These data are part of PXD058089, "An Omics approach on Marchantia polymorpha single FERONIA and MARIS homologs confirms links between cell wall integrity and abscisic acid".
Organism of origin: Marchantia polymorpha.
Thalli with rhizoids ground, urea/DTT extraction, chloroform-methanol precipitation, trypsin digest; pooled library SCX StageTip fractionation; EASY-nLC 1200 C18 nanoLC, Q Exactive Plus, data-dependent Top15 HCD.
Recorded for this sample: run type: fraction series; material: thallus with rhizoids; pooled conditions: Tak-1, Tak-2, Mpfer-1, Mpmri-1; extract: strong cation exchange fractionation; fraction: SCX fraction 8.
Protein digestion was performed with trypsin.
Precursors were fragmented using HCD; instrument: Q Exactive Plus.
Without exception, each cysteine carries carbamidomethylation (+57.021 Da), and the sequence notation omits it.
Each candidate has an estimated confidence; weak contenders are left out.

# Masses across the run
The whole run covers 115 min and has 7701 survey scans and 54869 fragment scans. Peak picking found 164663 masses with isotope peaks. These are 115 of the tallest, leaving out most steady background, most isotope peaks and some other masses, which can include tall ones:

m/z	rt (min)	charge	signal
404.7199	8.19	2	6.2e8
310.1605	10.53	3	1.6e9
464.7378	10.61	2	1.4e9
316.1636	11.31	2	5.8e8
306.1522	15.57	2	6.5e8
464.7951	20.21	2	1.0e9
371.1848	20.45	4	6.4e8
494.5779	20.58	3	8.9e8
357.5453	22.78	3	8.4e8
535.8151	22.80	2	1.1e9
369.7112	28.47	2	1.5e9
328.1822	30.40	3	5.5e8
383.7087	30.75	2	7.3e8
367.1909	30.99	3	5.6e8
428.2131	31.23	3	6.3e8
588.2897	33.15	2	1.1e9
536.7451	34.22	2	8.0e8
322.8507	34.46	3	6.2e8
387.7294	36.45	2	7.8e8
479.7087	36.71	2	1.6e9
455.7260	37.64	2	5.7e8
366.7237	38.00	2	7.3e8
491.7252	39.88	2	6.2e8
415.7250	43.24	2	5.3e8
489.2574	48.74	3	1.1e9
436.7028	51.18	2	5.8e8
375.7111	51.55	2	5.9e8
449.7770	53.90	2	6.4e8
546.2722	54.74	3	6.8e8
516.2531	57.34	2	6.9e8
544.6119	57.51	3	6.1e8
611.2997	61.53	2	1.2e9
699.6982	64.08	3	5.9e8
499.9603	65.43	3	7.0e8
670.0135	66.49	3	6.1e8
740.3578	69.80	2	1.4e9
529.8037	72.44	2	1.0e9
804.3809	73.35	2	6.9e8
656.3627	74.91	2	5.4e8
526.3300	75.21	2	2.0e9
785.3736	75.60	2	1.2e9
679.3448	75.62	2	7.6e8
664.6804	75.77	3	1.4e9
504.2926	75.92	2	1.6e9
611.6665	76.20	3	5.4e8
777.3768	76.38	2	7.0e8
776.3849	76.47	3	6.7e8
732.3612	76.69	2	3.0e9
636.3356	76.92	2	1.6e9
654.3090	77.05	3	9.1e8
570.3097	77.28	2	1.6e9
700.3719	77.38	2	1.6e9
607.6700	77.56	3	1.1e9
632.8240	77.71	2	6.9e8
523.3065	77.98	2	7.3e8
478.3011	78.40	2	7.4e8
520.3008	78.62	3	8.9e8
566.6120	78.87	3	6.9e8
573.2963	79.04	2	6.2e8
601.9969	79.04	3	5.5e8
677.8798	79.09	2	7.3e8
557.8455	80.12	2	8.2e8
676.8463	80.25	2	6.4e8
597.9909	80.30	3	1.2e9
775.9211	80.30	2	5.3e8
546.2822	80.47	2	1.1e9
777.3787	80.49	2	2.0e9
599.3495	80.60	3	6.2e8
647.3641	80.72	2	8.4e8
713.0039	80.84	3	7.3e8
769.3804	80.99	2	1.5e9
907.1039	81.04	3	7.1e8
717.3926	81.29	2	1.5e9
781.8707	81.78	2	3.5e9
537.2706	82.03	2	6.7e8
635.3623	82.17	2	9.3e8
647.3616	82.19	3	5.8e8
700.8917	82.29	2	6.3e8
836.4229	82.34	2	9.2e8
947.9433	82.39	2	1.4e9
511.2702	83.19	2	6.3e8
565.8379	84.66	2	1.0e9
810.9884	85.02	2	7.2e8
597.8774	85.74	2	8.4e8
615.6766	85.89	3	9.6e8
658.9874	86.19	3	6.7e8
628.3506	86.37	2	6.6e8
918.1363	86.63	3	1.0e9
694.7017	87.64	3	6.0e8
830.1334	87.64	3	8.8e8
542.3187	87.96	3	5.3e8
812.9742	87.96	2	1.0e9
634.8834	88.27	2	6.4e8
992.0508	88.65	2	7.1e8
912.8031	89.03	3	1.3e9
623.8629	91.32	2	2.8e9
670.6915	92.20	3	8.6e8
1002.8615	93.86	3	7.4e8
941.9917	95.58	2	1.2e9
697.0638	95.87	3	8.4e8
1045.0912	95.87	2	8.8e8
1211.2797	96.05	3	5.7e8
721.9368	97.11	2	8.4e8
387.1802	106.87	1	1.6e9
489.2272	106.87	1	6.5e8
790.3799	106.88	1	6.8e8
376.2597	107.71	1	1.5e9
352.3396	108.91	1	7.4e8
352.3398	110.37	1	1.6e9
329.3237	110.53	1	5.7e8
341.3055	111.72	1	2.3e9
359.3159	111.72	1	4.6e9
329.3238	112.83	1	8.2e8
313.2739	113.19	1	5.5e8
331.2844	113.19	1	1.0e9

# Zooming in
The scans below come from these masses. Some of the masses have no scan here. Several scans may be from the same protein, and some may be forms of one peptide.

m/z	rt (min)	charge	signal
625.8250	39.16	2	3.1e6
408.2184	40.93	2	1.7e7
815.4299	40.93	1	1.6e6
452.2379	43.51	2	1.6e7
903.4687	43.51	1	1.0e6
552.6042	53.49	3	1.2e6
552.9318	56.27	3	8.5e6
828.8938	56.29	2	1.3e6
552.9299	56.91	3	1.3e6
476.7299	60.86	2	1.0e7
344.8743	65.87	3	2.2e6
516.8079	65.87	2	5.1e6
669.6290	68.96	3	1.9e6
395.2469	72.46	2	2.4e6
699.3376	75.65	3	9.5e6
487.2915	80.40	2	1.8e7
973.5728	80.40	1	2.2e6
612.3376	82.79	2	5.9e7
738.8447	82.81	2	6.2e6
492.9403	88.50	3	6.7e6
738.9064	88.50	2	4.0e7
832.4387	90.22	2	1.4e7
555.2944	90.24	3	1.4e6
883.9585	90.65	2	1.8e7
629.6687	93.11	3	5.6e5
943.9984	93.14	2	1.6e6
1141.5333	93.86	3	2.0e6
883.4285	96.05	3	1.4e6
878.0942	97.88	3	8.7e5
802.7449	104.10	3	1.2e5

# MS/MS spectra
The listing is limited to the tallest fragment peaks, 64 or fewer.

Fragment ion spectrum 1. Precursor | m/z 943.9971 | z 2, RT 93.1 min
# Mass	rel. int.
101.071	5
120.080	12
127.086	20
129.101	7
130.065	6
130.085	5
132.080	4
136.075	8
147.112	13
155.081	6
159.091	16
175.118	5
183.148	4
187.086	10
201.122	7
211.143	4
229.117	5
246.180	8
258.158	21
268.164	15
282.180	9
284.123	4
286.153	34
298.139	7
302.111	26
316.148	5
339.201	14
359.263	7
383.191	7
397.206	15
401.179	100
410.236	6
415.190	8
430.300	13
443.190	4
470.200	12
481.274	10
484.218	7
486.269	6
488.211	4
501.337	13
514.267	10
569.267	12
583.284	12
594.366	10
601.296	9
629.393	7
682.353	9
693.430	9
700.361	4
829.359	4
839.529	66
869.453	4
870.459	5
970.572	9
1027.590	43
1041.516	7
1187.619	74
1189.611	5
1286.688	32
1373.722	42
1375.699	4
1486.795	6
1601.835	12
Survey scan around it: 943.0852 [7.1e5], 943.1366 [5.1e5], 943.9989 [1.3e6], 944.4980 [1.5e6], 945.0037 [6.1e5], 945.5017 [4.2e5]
Ions assigned: y1 147.112, y2 246.180, y3 359.263, y4 430.300, y5 501.337, y6 629.393, y8 839.529, y9 970.572, y10 1027.590, y11 1187.619, y12 1286.688, y13 1373.722, y14 1486.795, y15 1601.835, b2 286.153, b3 401.179, b4 514.267, b5 601.296, b6 700.361, y1-H2O 129.101, y1-NH3 130.085, b5-H2O 583.284, b6-H2O 682.353, a2 258.158, a4 486.269, internal PL-CO 183.148, internal LS 201.122, internal PL 211.143, internal DL 229.117, internal DLS-H2O 298.139, internal WD 302.111, internal DLS 316.148, internal PLQ 339.201, internal PLQA 410.236, internal PLQAA 481.274, Q immonium 101.071, W immonium 159.091
Match: VWDLSVCGMPLQAALVK
How sure: 99%
Alternative assignments: none close

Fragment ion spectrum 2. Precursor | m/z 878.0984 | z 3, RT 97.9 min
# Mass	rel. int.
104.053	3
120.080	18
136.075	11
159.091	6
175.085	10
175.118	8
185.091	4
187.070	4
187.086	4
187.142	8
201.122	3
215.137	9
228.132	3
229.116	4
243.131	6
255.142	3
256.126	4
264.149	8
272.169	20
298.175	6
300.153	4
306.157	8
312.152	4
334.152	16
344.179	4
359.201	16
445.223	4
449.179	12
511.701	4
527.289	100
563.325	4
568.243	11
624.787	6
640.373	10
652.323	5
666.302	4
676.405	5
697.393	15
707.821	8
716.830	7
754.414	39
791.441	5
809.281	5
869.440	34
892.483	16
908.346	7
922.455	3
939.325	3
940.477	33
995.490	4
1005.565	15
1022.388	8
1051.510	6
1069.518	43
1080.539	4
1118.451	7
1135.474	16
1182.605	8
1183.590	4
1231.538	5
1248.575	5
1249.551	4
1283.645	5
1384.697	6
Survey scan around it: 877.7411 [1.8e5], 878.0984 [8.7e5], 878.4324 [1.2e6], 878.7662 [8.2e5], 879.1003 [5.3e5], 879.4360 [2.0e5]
Ions assigned: y1 175.118, y2 272.169, y3 359.201, y5 527.289, y5++ 264.149, y6 640.373, y7 697.393, y8 754.414, y9 869.440, y10 940.477, y11 1069.518, y12 1182.605, y13 1283.645, y14 1384.697, b2 334.152, b3 449.179, b6 809.281, b7 908.346, b8 1022.388, b9 1135.474, y2-NH3 255.142, y11-H2O 1051.510, b9-NH3 1118.451, b10-NH3 1231.538, a2 306.157, internal SP 185.091, internal AD 187.070, internal LT-CO 187.142, internal LT 215.137, internal NL 228.132, internal IE 243.131, internal PAS 256.126, internal TIE 344.179, internal TTIE 445.223, M immonium 104.053, F immonium 120.080, W immonium 159.091
Match: FWDMDNVNLLTTIEADGGLPASPR
How sure: 99%
Alternative assignments: none close

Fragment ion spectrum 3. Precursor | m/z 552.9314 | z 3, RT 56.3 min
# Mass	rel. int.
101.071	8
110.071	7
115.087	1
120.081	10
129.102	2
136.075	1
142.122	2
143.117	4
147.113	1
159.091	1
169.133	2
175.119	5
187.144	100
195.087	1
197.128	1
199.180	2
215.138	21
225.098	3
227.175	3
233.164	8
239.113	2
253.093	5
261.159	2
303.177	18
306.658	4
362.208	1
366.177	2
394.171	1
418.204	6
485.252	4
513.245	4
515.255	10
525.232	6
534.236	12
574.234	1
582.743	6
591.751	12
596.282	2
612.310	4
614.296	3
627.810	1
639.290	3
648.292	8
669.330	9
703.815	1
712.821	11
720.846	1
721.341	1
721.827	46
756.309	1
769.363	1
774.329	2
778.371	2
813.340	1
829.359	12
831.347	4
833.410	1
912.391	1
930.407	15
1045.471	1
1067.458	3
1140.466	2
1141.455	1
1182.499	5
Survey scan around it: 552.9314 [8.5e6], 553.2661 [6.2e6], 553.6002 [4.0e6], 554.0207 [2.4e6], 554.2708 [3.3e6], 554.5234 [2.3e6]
Ions assigned: y1 175.119, y3 303.177, y4 418.204, y5 515.255, y6 612.310, y6++ 306.658, y7 669.330, y8 829.359, y9 930.407, y10 1067.458, y10++ 534.236, y11 1182.499, y11++ 591.751, y12++ 648.292, y13++ 721.827, y14++ 778.371, b2 215.138, b3 362.208, b9 1045.471, y9-H2O 912.391, y10-H2O++ 525.232, y11-H2O++ 582.743, y12-H2O++ 639.290, y13-H2O++ 712.821, y14-H2O++ 769.363, b2-H2O 197.128, a2 187.144, internal DH-CO 225.098, internal LF-CO 233.164, internal HT 239.113, internal DH 253.093, internal LF 261.159, internal IDH 366.177, internal FIDH 513.245, H immonium 110.071, F immonium 120.081
Match: TLFIDHTCGPPN[Deamidated]GAR
How sure: 99%
Alternative assignments: none close

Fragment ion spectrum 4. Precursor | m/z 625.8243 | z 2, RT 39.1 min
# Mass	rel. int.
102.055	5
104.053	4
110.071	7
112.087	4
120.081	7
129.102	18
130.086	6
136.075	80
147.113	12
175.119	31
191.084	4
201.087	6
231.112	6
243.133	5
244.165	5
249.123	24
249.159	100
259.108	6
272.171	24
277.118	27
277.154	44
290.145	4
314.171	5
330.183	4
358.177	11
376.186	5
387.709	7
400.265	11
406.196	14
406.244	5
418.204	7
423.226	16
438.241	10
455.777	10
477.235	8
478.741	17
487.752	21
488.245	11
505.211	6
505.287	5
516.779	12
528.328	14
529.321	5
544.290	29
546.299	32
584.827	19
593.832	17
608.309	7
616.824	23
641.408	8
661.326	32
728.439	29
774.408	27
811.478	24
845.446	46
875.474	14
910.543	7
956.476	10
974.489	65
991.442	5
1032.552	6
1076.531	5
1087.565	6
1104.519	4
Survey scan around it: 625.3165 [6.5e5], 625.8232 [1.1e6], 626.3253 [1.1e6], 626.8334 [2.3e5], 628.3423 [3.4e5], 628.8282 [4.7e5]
Ions assigned: y1 175.119, y2 290.145, y3 418.204, y4 546.299, y5 661.326, y6 774.408, y6++ 387.709, y7 845.446, y7++ 423.226, y8 974.489, y8++ 487.752, y9 1087.565, y9++ 544.290, b2 277.154, b3 406.196, b4 477.235, b9 1076.531, y8-H2O 956.476, y8-H2O++ 478.741, a2 249.159, internal EA 201.087, internal LE 243.133, internal LEA 314.171, E immonium 102.055, R-NH3 immonium 112.087, Y immonium 136.075
Match: YLEALDKQDR
How sure: 99%
Alternative assignments: none close

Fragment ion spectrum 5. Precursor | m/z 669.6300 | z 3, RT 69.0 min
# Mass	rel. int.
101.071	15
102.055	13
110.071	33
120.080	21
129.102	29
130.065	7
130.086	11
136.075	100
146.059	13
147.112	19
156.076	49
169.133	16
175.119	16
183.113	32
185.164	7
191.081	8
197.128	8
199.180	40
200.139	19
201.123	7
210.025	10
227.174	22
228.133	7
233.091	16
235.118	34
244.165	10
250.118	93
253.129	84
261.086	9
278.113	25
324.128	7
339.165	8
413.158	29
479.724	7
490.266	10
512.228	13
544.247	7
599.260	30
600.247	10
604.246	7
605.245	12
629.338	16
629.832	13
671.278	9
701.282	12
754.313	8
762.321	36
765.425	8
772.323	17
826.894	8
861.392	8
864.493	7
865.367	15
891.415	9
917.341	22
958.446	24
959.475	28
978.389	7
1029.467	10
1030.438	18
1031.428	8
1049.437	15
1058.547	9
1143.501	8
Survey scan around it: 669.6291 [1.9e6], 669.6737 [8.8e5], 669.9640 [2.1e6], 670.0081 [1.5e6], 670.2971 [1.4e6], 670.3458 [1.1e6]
Ions assigned: y1 156.076, y2 253.129, y3 413.158, y4 512.228, y5 599.260, y6 762.321, y7 861.392, y8 958.446, y8++ 479.724, y9 1029.467, b2 278.113, b8 978.389, b9 1049.437, y2-H2O 235.118, b2-NH3 261.086, b9-H2O 1031.428, a2 250.118, internal PV-CO 169.133, internal PV 197.128, internal EGH 324.128, E immonium 102.055, H immonium 110.071, F immonium 120.080, Y immonium 136.075
Match: NYTFEGHEAPVYSVCPH
How sure: 99%
Alternative assignments: none close

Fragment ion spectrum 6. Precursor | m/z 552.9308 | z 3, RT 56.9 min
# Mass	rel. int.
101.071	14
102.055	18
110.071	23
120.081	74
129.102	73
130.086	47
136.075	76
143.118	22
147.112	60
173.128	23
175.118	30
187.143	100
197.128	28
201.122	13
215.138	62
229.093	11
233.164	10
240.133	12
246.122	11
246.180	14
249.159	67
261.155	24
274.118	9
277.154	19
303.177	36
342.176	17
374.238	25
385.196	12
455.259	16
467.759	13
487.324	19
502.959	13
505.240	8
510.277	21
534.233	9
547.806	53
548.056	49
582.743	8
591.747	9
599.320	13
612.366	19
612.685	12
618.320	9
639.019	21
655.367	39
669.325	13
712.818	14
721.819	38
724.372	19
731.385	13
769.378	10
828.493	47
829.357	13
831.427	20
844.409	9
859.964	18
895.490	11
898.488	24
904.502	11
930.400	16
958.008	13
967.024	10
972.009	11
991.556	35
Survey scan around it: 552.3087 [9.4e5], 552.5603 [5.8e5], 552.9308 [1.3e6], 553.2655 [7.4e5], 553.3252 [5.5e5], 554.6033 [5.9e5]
Same precursor as scan 3. Recurring here: that scan's y1, y3, y7, y8, y9, y10++, y11++ and y13++.
Ions assigned: y1 175.118, y3 303.177, y7 669.325, y8 829.357, y9 930.400, y10++ 534.233, y11++ 591.747, y13++ 721.819, b2 215.138, y11-H2O++ 582.743, y13-H2O++ 712.818, b2-H2O 197.128, a2 187.143, H immonium 110.071, F immonium 120.081
Match: TLFIDHTCGPPN[Deamidated]GAR
How sure: 98%
Alternative assignments: none close

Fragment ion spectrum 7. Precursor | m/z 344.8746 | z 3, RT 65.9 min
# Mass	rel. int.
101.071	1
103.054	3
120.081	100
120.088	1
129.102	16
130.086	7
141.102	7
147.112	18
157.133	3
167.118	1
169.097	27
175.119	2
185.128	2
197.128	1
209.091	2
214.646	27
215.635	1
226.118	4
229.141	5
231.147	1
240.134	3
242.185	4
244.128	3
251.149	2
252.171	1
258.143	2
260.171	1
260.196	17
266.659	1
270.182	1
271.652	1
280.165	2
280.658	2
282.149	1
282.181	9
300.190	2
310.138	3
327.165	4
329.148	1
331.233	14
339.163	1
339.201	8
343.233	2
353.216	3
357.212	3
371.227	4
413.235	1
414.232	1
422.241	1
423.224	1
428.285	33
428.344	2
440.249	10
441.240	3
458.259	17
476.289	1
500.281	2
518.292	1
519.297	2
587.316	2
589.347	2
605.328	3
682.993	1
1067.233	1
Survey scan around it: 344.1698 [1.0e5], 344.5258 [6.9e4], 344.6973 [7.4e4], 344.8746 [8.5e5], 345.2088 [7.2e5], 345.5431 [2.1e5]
Ions assigned: y1 147.112, y2 260.196, y3 331.233, y4 428.285, y4++ 214.646, b2 244.128, b3 357.212, b4 458.259, b5 605.328, y1-H2O 129.102, y1-NH3 130.086, y2-H2O 242.185, b2-H2O 226.118, b4-H2O 440.249, b5-H2O 587.316, precursor-NH3+++ 339.201, internal PA-CO 141.102, internal AL-CO 157.133, internal PA 169.097, internal AL 185.128, internal PAL 282.181, internal KLT 343.233, F immonium 120.081
Match: DKLTFPALK
How sure: 99%
Alternative assignments: none close

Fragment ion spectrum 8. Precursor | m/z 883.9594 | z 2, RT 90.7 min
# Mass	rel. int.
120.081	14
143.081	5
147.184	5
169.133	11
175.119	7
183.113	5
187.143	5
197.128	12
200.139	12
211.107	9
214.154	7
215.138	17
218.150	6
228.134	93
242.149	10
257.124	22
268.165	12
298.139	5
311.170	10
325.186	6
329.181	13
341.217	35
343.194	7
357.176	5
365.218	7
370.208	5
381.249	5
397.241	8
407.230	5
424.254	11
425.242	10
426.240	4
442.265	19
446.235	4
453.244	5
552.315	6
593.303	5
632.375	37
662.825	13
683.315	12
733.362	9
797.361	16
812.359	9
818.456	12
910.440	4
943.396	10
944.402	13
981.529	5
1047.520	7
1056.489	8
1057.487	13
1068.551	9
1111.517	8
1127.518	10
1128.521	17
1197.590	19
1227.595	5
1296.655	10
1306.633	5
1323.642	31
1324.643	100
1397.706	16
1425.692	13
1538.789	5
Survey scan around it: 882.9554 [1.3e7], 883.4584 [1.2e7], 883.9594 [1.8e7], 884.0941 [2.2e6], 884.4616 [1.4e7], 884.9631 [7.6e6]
Ions assigned: y2 218.150, y3 365.218, y6 632.375, y7 818.456, y9 1068.551, y10 1197.590, y11 1296.655, y12 1397.706, b2 143.081, b3 257.124, b4 370.208, y2-H2O 200.139, b5-H2O 453.244, b6-H2O 552.315, internal PGL 268.165, internal NIT-H2O 311.170, internal NIT 329.181, F immonium 120.081
Match: AANITVESYWPGLFAK
How sure: 99%
Alternative assignments: none close

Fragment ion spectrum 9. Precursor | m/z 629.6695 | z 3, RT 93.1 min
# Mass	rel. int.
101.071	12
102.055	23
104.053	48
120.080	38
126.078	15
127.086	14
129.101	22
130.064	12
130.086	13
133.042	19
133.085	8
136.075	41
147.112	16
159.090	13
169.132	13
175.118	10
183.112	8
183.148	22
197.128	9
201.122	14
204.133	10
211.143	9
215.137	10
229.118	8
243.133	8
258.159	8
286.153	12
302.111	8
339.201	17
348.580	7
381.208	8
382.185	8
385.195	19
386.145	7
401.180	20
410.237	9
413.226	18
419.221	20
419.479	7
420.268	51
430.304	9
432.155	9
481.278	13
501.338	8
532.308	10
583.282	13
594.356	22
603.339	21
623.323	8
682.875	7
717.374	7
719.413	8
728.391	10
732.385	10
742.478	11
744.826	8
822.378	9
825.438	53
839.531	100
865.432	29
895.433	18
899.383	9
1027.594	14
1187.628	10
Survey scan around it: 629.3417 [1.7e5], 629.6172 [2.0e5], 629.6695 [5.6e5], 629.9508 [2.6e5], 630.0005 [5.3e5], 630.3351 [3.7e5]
Same neutral mass as scan 1, at another charge and at about the same time. Recurring here: that scan's b2, b3, y1, y4, y5, y8, y10 and y11.
Ions assigned: y1 147.112, y4 430.304, y5 501.338, y7 742.478, y8 839.531, y8++ 420.268, y10 1027.594, y11 1187.628, b2 286.153, b3 401.180, y1-H2O 129.101, y1-NH3 130.086, b5-H2O 583.282, a2 258.159, internal PLQ 339.201, internal PLQA 410.237, internal PLQAA 481.278, internal PLQAAL 594.356, Q immonium 101.071, M immonium 104.053, C(cam) immonium 133.042, W immonium 159.090
Match: VWDLSVCGMPLQAALVK
How sure: 99%
Alternative assignments: none close

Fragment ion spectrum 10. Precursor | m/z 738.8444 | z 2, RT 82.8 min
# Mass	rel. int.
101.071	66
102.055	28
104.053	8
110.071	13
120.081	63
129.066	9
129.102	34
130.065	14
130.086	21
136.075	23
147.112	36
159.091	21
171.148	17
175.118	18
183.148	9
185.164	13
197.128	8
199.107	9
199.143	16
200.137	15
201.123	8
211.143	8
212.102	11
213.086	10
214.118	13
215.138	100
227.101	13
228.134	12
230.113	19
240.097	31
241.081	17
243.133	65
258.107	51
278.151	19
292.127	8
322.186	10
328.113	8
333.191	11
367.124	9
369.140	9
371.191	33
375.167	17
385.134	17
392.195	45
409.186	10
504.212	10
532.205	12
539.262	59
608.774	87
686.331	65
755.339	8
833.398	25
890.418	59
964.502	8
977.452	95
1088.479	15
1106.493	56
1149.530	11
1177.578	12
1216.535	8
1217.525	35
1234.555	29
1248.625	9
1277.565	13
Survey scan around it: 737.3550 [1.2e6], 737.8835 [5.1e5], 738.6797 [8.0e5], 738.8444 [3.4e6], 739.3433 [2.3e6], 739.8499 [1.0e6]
Ions assigned: y1 147.112, y2 278.151, y3 392.195, y4 539.262, y5 686.331, y6 833.398, y7 890.418, y8 977.452, y9 1106.493, y10 1234.555, b2 243.133, b3 371.191, y1-H2O 129.102, y1-NH3 130.086, y3-NH3 375.167, y9-H2O 1088.479, y10-H2O 1216.535, y10-NH3 1217.525, y10-H2O++ 608.774, a2 215.138, internal EQ-CO 230.113, internal EQ-H2O 240.097, internal EQ 258.107, internal SGF 292.127, internal FFN 409.186, Q immonium 101.071, E immonium 102.055, M immonium 104.053, F immonium 120.081
Match: LEQESGFFFNMK
How sure: 99%
Alternative assignments: none close

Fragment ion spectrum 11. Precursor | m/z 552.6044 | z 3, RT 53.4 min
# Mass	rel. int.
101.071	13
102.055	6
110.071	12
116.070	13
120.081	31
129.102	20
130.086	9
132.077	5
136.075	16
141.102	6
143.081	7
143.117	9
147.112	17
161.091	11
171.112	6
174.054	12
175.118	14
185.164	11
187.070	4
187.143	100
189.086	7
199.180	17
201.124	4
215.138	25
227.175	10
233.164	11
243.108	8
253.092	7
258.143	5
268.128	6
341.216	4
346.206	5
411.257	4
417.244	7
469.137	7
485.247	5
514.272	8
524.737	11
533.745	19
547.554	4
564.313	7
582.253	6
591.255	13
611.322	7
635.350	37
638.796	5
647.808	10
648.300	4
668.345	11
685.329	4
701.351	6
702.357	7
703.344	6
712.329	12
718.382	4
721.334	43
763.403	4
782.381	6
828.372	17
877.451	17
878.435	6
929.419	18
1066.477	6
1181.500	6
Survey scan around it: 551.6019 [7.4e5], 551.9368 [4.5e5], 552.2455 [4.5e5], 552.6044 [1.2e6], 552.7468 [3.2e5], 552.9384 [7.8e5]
Compared with scan 6, the neutral mass is about 0.98 Da lighter. Shared peaks include that scan's b2 and y1. Moved by the same mass, divided by the ion's charge: that scan's y7 to 668.345, y8 to 828.372, y9 to 929.419, y10++ to 533.745, y11++ to 591.255.
Ions assigned: y1 175.118, y5 514.272, y6 611.322, y7 668.345, y8 828.372, y9 929.419, y10 1066.477, y10++ 533.745, y11 1181.500, y11++ 591.255, y12++ 647.808, y13++ 721.334, b2 215.138, y10-H2O++ 524.737, y11-H2O++ 582.253, y12-H2O++ 638.796, y13-H2O++ 712.329, a2 187.143, internal NGA 243.108, internal DH 253.092, H immonium 110.071, F immonium 120.081
Match: TLFIDHTCGPPNGAR
How sure: 99%
Alternative assignments: none close
Probable second peptide in the scan: LLNQPLYSR/2 at m/z 552.31, with b2 227.175, b3 341.216, y5 635.350, y6 763.403, y7 877.451

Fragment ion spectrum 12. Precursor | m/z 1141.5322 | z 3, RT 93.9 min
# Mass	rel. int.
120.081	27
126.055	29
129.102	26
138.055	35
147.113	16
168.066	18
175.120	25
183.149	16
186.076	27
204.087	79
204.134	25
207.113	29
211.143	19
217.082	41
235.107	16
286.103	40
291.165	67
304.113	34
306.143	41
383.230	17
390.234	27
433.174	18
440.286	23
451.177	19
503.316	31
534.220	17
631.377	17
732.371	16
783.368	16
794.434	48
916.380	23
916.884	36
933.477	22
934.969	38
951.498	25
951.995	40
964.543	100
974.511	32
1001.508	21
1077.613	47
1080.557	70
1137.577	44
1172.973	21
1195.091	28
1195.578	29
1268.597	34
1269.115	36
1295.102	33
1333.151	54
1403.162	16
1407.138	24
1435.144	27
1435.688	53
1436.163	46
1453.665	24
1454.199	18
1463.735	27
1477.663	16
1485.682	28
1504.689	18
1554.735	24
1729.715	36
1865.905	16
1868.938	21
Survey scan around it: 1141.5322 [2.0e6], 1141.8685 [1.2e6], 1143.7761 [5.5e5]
Ions assigned: no ion series assigned
Match: no reliable match

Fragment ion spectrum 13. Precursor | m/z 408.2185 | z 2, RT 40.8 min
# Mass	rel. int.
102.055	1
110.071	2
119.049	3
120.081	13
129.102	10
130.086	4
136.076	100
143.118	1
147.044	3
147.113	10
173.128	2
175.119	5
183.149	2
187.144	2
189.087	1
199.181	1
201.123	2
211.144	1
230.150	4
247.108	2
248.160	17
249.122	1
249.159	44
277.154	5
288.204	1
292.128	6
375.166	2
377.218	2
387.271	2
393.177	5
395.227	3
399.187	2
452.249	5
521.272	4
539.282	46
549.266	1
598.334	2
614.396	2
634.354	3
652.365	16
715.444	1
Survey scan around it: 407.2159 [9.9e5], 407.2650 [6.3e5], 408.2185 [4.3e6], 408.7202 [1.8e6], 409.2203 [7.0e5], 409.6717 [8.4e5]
Ions assigned: y1 147.113, y2 248.160, y3 395.227, y4 452.249, y5 539.282, y6 652.365, b2 277.154, y1-H2O 129.102, y1-NH3 130.086, y2-H2O 230.150, y3-H2O 377.218, y5-H2O 521.272, y6-H2O 634.354, a2 249.159, internal LS-CO 173.128, internal LS 201.123, internal FT 249.122, internal SGF 292.128, internal SGFT 393.177, F immonium 120.081, Y immonium 136.076
Match: YLSGFTK
How sure: 99%
Alternative assignments: none close

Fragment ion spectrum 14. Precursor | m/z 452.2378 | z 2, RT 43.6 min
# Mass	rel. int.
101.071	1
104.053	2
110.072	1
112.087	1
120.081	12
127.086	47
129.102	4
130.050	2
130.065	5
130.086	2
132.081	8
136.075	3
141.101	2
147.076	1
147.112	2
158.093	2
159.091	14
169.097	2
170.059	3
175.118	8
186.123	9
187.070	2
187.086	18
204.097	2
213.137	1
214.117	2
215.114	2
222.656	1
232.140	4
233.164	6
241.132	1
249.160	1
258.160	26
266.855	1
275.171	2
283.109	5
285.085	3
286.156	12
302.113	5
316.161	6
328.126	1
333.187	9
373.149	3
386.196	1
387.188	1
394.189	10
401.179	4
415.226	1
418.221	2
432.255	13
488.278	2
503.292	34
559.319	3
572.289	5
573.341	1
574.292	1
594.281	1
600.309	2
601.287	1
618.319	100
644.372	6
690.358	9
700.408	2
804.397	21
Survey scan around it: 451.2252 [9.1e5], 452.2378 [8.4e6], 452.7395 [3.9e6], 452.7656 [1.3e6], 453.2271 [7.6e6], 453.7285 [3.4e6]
Ions assigned: y1 175.118, y2 232.140, y3 333.187, y4 432.255, y5 503.292, y6 618.319, y7 804.397, b2 286.156, b3 401.179, y1-NH3 158.093, y2-NH3 215.114, y3-NH3 316.161, y4-NH3 415.226, y6-H2O 600.309, y6-NH3 601.287, y7-NH3++ 394.189, a2 258.160, internal DA 187.070, internal WD 302.113, internal WDA 373.149, internal DAVT 387.188, R-NH3 immonium 112.087, W immonium 159.091
Match: VWDAVTGR
How sure: 99%
Alternative assignments: none close

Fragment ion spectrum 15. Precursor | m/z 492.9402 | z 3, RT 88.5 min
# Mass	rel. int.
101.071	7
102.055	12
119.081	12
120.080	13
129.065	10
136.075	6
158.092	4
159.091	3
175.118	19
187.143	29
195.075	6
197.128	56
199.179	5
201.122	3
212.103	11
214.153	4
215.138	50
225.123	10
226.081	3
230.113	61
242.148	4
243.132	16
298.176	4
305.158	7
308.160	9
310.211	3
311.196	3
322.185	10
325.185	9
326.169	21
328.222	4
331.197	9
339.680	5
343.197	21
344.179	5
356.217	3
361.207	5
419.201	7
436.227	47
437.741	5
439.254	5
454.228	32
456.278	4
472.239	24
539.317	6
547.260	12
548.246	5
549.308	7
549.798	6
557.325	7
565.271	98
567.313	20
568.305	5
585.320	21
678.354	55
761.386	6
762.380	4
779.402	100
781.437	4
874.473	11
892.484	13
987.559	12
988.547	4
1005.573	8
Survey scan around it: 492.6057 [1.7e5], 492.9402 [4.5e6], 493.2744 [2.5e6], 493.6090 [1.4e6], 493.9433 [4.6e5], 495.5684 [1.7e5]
Ions assigned: y1 175.118, y2 322.185, y3 436.227, y4 565.271, y5 678.354, y5++ 339.680, y6 779.402, y7 892.484, y8 1005.573, y9++ 567.313, b2 243.132, b3 344.179, b4 472.239, b5 585.320, y1-NH3 158.092, y2-NH3 305.158, y3-NH3 419.201, y4-H2O 547.260, y4-NH3 548.246, y6-H2O 761.386, y6-NH3 762.380, y7-H2O 874.473, y7-H2O++ 437.741, y8-H2O 987.559, y8-NH3 988.547, b2-H2O 225.123, b3-H2O 326.169, b4-H2O 454.228, b7-H2O 781.437, a1 102.055, a2 215.138, a5 557.325, internal TQ-H2O 212.103, internal QL-CO 214.153, internal TQ 230.113, internal QL 242.148, internal LLT-H2O 310.211, internal ITQ-H2O 325.185, internal LLT 328.222, internal ITQ 343.197, internal ITQL 456.278, Q immonium 101.071, F immonium 120.080
Match: EITQLLTLENFR
How sure: 99%
Alternative assignments: none close

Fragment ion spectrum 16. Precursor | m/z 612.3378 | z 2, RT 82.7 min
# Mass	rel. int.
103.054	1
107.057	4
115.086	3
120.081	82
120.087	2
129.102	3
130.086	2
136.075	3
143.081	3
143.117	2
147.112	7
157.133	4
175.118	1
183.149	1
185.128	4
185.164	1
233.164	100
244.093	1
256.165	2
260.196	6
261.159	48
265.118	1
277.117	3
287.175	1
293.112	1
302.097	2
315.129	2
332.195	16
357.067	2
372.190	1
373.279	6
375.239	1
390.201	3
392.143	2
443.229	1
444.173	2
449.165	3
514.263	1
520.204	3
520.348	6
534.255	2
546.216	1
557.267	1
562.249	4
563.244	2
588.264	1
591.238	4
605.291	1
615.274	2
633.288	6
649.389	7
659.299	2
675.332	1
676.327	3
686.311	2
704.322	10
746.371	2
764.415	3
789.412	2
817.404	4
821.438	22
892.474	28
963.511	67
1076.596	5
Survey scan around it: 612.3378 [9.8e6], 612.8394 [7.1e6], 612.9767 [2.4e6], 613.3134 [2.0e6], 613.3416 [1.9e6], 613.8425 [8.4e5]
Ions assigned: y1 147.112, y2 260.196, y3 373.279, y4 520.348, y5 649.389, y6 764.415, y7 821.438, y8 892.474, y9 963.511, y10 1076.596, b2 261.159, b3 332.195, b7 704.322, y1-H2O 129.102, y1-NH3 130.086, b6-H2O 557.267, b7-H2O 686.311, a2 233.164, a7 676.327, internal AA-CO 115.086, internal AA 143.081, internal LA-CO 157.133, internal LA 185.128, internal AGD 244.093, internal LAA 256.165, internal EF 277.117, internal GDE 302.097, internal AAGD 315.129, internal EFL-H2O 372.190, internal EFL 390.201, internal DEF 392.143, internal GDEF 449.165, F immonium 120.081
Match: FLAAGDEFLIK
How sure: 99%
Alternative assignments: none close

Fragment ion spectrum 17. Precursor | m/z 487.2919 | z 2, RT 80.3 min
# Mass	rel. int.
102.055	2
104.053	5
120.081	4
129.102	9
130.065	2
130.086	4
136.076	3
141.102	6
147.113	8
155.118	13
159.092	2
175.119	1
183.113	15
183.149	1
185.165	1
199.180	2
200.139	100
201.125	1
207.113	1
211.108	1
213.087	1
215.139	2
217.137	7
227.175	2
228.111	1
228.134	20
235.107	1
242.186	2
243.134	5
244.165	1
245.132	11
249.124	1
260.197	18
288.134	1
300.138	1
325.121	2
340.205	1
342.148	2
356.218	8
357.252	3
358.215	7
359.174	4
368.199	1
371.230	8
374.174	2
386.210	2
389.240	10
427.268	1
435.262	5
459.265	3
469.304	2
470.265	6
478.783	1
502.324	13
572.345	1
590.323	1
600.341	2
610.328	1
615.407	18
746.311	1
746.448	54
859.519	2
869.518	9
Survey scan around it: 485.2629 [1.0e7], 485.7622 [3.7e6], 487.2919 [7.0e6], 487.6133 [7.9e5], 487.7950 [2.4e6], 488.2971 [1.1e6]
Ions assigned: y1 147.113, y2 260.197, y3 389.240, y4 502.324, y5 615.407, y6 746.448, b2 228.134, b3 359.174, y1-H2O 129.102, y1-NH3 130.086, y2-H2O 242.186, y3-H2O 371.230, b2-NH3 211.108, b3-NH3 342.148, a2 200.139, precursor-NH3++ 478.783, internal LI-CO 199.180, internal IE-CO 215.139, internal IM-CO 217.137, internal LI 227.175, internal IE 243.134, internal IM 245.132, internal LIE 356.218, internal IML 358.215, internal LIEL 469.304, E immonium 102.055, M immonium 104.053
Match: NIMLIELK
How sure: 99%
Alternative assignments: none close

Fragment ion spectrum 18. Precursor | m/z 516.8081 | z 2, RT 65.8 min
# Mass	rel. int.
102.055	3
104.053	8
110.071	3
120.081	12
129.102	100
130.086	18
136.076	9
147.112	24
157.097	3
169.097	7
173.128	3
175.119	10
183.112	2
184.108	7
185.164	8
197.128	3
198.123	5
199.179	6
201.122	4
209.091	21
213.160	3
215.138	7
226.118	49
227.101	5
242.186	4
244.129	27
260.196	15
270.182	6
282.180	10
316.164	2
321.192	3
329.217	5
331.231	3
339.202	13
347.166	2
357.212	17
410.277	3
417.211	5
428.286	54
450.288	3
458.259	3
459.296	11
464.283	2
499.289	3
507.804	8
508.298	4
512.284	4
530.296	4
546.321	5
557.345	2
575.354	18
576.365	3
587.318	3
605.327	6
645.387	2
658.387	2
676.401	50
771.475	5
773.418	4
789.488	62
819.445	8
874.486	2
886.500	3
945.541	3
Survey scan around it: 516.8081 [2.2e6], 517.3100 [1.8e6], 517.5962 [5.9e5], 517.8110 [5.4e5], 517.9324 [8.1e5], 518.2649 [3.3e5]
Same neutral mass as scan 7, at another charge and at about the same time. Shared peaks include that scan's b2, b3, b4, b5, y1, y2, y3 and y4.
Ions assigned: y1 147.112, y2 260.196, y3 331.231, y4 428.286, y5 575.354, y6 676.401, y7 789.488, y8++ 459.296, b2 244.129, b3 357.212, b4 458.259, b5 605.327, b7 773.418, b8 886.500, y1-H2O 129.102, y1-NH3 130.086, y2-H2O 242.186, y4-H2O 410.277, y6-H2O 658.387, y7-H2O 771.475, y8-H2O++ 450.288, b2-H2O 226.118, b2-NH3 227.101, b3-H2O 339.202, b5-H2O 587.318, a3 329.217, precursor-H2O++ 507.804, precursor-NH3++ 508.298, internal PA 169.097, internal LT-H2O 197.128, internal LT 215.138, internal PAL 282.180, internal FPA 316.164, internal TFPA 417.211, F immonium 120.081
Match: DKLTFPALK
How sure: 99%
Alternative assignments: none close

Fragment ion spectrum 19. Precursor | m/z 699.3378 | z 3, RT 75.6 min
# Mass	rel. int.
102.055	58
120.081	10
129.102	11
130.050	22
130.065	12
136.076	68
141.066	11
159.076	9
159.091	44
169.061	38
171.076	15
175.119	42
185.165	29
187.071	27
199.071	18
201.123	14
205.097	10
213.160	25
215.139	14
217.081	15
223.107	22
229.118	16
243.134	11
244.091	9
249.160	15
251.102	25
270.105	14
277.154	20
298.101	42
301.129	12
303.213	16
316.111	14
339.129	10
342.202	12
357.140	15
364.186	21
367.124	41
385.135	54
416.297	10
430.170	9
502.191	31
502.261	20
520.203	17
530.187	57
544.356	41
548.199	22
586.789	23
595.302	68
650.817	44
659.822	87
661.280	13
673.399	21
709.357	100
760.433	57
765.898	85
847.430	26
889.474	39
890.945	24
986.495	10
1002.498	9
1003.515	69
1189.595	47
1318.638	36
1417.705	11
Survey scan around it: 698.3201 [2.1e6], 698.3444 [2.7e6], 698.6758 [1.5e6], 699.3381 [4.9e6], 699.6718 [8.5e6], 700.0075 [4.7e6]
Ions assigned: y1 175.119, y2 303.213, y3 416.297, y5 544.356, y6 673.399, y7 760.433, y8 889.474, y9 1003.515, y9++ 502.261, y10 1189.595, y10++ 595.302, y11 1318.638, y11++ 659.822, y12 1417.705, y12++ 709.357, y13++ 765.898, y14++ 847.430, y15++ 890.945, b2 187.071, b3 316.111, y9-NH3 986.495, y10-NH3++ 586.789, y11-H2O++ 650.817, b2-H2O 169.061, b3-H2O 298.101, b4-H2O 385.135, b5-H2O 548.199, b6-H2O 661.280, a1 102.055, a2 159.076, internal LV-CO 185.165, internal ES-H2O 199.071, internal VE-CO 201.123, internal LV 213.160, internal ES 217.081, internal SY-CO 223.107, internal VE 229.118, internal NE 244.091, internal YL-CO 249.160, internal SY 251.102, internal YL 277.154, internal WN 301.129, internal LVE 342.202, internal SYL 364.186, internal EWN 430.170, Y immonium 136.076, W immonium 159.091
Match: EGESYLVEWNESEGAIKR
How sure: 99%
Alternative assignments: none close

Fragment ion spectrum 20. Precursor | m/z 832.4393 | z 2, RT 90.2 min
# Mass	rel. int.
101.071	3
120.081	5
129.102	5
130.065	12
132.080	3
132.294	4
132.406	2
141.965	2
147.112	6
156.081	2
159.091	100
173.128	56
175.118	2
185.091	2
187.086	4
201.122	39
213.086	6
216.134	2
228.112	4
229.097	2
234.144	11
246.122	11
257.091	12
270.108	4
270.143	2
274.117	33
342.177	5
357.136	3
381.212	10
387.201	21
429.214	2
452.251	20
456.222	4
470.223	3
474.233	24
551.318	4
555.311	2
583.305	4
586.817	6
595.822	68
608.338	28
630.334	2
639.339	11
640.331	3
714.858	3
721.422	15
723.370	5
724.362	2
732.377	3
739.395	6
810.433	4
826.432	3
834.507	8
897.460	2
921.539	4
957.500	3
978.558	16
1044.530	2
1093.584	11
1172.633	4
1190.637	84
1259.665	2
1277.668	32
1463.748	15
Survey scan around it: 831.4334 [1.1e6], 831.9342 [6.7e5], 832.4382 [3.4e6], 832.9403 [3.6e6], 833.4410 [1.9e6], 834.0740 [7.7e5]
Ions assigned: y1 147.112, y2 234.144, y3 381.212, y4 452.251, y5 551.318, y6 608.338, y7 721.422, y8 834.507, y9 921.539, y10 978.558, y11 1093.584, y12 1190.637, y12++ 595.822, y13 1277.668, y13++ 639.339, y14 1463.748, y14++ 732.377, b2 201.122, b3 387.201, b4 474.233, y1-H2O 129.102, y2-H2O 216.134, y12-H2O 1172.633, y12-H2O++ 586.817, y13-H2O 1259.665, y13-H2O++ 630.334, y14-H2O++ 723.370, b4-H2O 456.222, a2 173.128, internal SP 185.091, internal PD 213.086, internal WS-CO 246.122, internal PDG 270.108, internal WS 274.117, internal PDGSL 470.223, internal PDGSLL 583.305, F immonium 120.081, W immonium 159.091
Match: TVWSPDGSLLGVAFSK
How sure: 99%
Alternative assignments: none close

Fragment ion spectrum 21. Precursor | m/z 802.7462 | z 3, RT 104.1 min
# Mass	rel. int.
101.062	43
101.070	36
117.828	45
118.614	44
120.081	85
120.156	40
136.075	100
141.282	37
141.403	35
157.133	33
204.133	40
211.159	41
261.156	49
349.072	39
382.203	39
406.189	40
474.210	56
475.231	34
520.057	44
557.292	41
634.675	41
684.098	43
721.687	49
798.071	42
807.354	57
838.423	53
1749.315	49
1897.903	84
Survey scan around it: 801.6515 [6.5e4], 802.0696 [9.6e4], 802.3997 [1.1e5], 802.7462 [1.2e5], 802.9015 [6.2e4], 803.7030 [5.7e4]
Ions assigned: no ion series assigned
Match: unknown

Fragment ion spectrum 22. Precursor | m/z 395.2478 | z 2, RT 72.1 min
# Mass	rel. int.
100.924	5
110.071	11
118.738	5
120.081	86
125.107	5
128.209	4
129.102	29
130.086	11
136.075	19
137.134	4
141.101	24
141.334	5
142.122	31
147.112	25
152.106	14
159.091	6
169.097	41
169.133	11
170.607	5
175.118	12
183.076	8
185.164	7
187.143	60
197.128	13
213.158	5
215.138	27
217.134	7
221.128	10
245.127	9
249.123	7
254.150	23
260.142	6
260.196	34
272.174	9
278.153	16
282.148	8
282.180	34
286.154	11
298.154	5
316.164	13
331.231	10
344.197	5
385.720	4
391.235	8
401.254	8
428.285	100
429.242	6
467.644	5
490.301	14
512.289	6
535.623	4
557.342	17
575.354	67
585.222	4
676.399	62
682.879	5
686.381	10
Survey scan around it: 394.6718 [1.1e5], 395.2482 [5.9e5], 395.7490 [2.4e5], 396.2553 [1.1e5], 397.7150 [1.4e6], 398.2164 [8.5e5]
Relative to scan 18, this peptide measures about 243.12 Da lighter. Recurring here: that scan's y1, y2, y3, y4, y5 and y6. Shifted by that mass: that scan's b4 to 215.138 (b2 here).
Ions assigned: y1 147.112, y2 260.196, y3 331.231, y4 428.285, y5 575.354, y6 676.399, b2 215.138, y1-H2O 129.102, y1-NH3 130.086, b2-H2O 197.128, b3-H2O 344.197, b5-H2O 512.289, a2 187.143, internal PA-CO 141.101, internal PA 169.097, internal FP-CO 217.134, internal TF-CO 221.128, internal FP 245.127, internal TF 249.123, internal PAL 282.180, internal FPA 316.164, F immonium 120.081
Match: LTFPALK
How sure: 99%
Alternative assignments: none close

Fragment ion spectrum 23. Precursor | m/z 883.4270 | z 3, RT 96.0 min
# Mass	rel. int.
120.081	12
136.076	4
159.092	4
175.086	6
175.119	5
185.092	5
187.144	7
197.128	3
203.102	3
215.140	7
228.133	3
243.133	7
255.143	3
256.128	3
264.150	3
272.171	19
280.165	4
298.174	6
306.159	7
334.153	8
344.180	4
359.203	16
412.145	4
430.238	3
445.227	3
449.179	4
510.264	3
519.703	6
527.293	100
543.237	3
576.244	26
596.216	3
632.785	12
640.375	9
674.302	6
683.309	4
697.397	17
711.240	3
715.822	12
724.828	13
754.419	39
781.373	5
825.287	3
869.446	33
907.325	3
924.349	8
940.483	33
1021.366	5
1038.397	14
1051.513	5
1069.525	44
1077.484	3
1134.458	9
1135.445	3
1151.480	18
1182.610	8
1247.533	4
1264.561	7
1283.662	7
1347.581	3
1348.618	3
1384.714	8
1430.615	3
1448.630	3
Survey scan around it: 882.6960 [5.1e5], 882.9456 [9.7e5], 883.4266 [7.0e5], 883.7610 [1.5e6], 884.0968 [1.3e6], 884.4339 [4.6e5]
Relative to scan 2, the neutral mass is about 15.99 Da heavier. Recurring here: scan 2's y7, y8, y9, y10, y11, y12, y13 and y14. Moved by the same mass: scan 2's b7 to 924.349, b8 to 1038.397, b9 to 1151.480.
Ions assigned: y1 175.119, y2 272.171, y3 359.203, y4 430.238, y5 527.293, y5++ 264.150, y6 640.375, y7 697.397, y8 754.419, y9 869.446, y10 940.483, y11 1069.525, y12 1182.610, y13 1283.662, y14 1384.714, b2 334.153, b3 449.179, b4 596.216, b5 711.240, b6 825.287, b7 924.349, b8 1038.397, b9 1151.480, b10 1264.561, y2-NH3 255.143, y5-NH3 510.264, y11-H2O 1051.513, b7-NH3 907.325, b8-NH3 1021.366, b9-NH3 1134.458, b10-NH3 1247.533, a2 306.159, internal SP 185.092, internal LT-CO 187.144, internal LT-H2O 197.128, internal TT 203.102, internal LT 215.140, internal NL 228.133, internal IE 243.133, internal PAS 256.128, internal TIE 344.180, internal TTIE 445.227, F immonium 120.081, W immonium 159.092
Match: FWDM[Oxidation]DNVNLLTTIEADGGLPASPR
How sure: 99%
Alternative assignments: none close

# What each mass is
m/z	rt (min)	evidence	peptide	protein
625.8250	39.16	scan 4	YLEALDKQDR	CTLH domain-containing protein (A0A176WRY7)
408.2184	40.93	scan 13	YLSGFTK	CTLH domain-containing protein (A0A176WRY7)
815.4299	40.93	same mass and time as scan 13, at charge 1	YLSGFTK	CTLH domain-containing protein (A0A176WRY7)
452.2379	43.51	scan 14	VWDAVTGR	CTLH domain-containing protein (A0A176WRY7)
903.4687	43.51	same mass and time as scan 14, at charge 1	VWDAVTGR	CTLH domain-containing protein (A0A176WRY7)
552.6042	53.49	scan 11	TLFIDHTCGPPNGAR	CTLH domain-containing protein (A0A176WRY7)
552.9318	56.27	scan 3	TLFIDHTCGPPN[Deamidated]GAR	CTLH domain-containing protein (A0A176WRY7)
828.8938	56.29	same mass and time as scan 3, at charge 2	TLFIDHTCGPPN[Deamidated]GAR	CTLH domain-containing protein (A0A176WRY7)
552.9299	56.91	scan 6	TLFIDHTCGPPN[Deamidated]GAR	CTLH domain-containing protein (A0A176WRY7)
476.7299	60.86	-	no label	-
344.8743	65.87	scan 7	DKLTFPALK	CTLH domain-containing protein (A0A176WRY7)
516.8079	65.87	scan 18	DKLTFPALK	CTLH domain-containing protein (A0A176WRY7)
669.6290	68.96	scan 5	NYTFEGHEAPVYSVCPH	CTLH domain-containing protein (A0A176WRY7)
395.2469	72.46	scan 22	LTFPALK	CTLH domain-containing protein (A0A176WRY7)
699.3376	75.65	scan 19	EGESYLVEWNESEGAIKR	CTLH domain-containing protein (A0A176WRY7)
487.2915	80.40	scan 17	NIMLIELK	CTLH domain-containing protein (A0A176WRY7)
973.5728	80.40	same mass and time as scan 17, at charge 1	NIMLIELK	CTLH domain-containing protein (A0A176WRY7)
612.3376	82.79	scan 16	FLAAGDEFLIK	CTLH domain-containing protein (A0A176WRY7)
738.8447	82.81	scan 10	LEQESGFFFNMK	CTLH domain-containing protein (A0A176WRY7)
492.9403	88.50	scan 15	EITQLLTLENFR	CTLH domain-containing protein (A0A176WRY7)
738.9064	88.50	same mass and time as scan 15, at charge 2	EITQLLTLENFR	CTLH domain-containing protein (A0A176WRY7)
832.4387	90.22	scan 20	TVWSPDGSLLGVAFSK	CTLH domain-containing protein (A0A176WRY7)
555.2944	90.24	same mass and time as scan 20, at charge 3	TVWSPDGSLLGVAFSK	CTLH domain-containing protein (A0A176WRY7)
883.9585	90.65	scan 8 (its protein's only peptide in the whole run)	AANITVESYWPGLFAK	60S acidic ribosomal protein P1 (A0A176W912) (rests on one peptide)
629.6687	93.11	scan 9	VWDLSVCGMPLQAALVK	CTLH domain-containing protein (A0A176WRY7)
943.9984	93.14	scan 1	VWDLSVCGMPLQAALVK	CTLH domain-containing protein (A0A176WRY7)
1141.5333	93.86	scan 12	no label	-
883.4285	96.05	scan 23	FWDM[Oxidation]DNVNLLTTIEADGGLPASPR	CTLH domain-containing protein (A0A176WRY7)
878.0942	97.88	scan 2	FWDMDNVNLLTTIEADGGLPASPR	CTLH domain-containing protein (A0A176WRY7)
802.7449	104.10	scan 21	no label	-

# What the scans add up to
- Scans 1, 2, 3, 4, 5, 6, 7, 9, 10, 11, 13, 14, 15, 16, 17, 18, 19, 20, 22 and 23: 15 peptides of CTLH domain-containing protein (AXG93_392s1340, A0A176WRY7). These scans cover residues 28-39, 56-62, 81-90, 114-125, 141-148, 159-167, 197-211, 400-416, 425-440, 492-499, 501-517, 575-592 and 614-648 of its 1184 residues.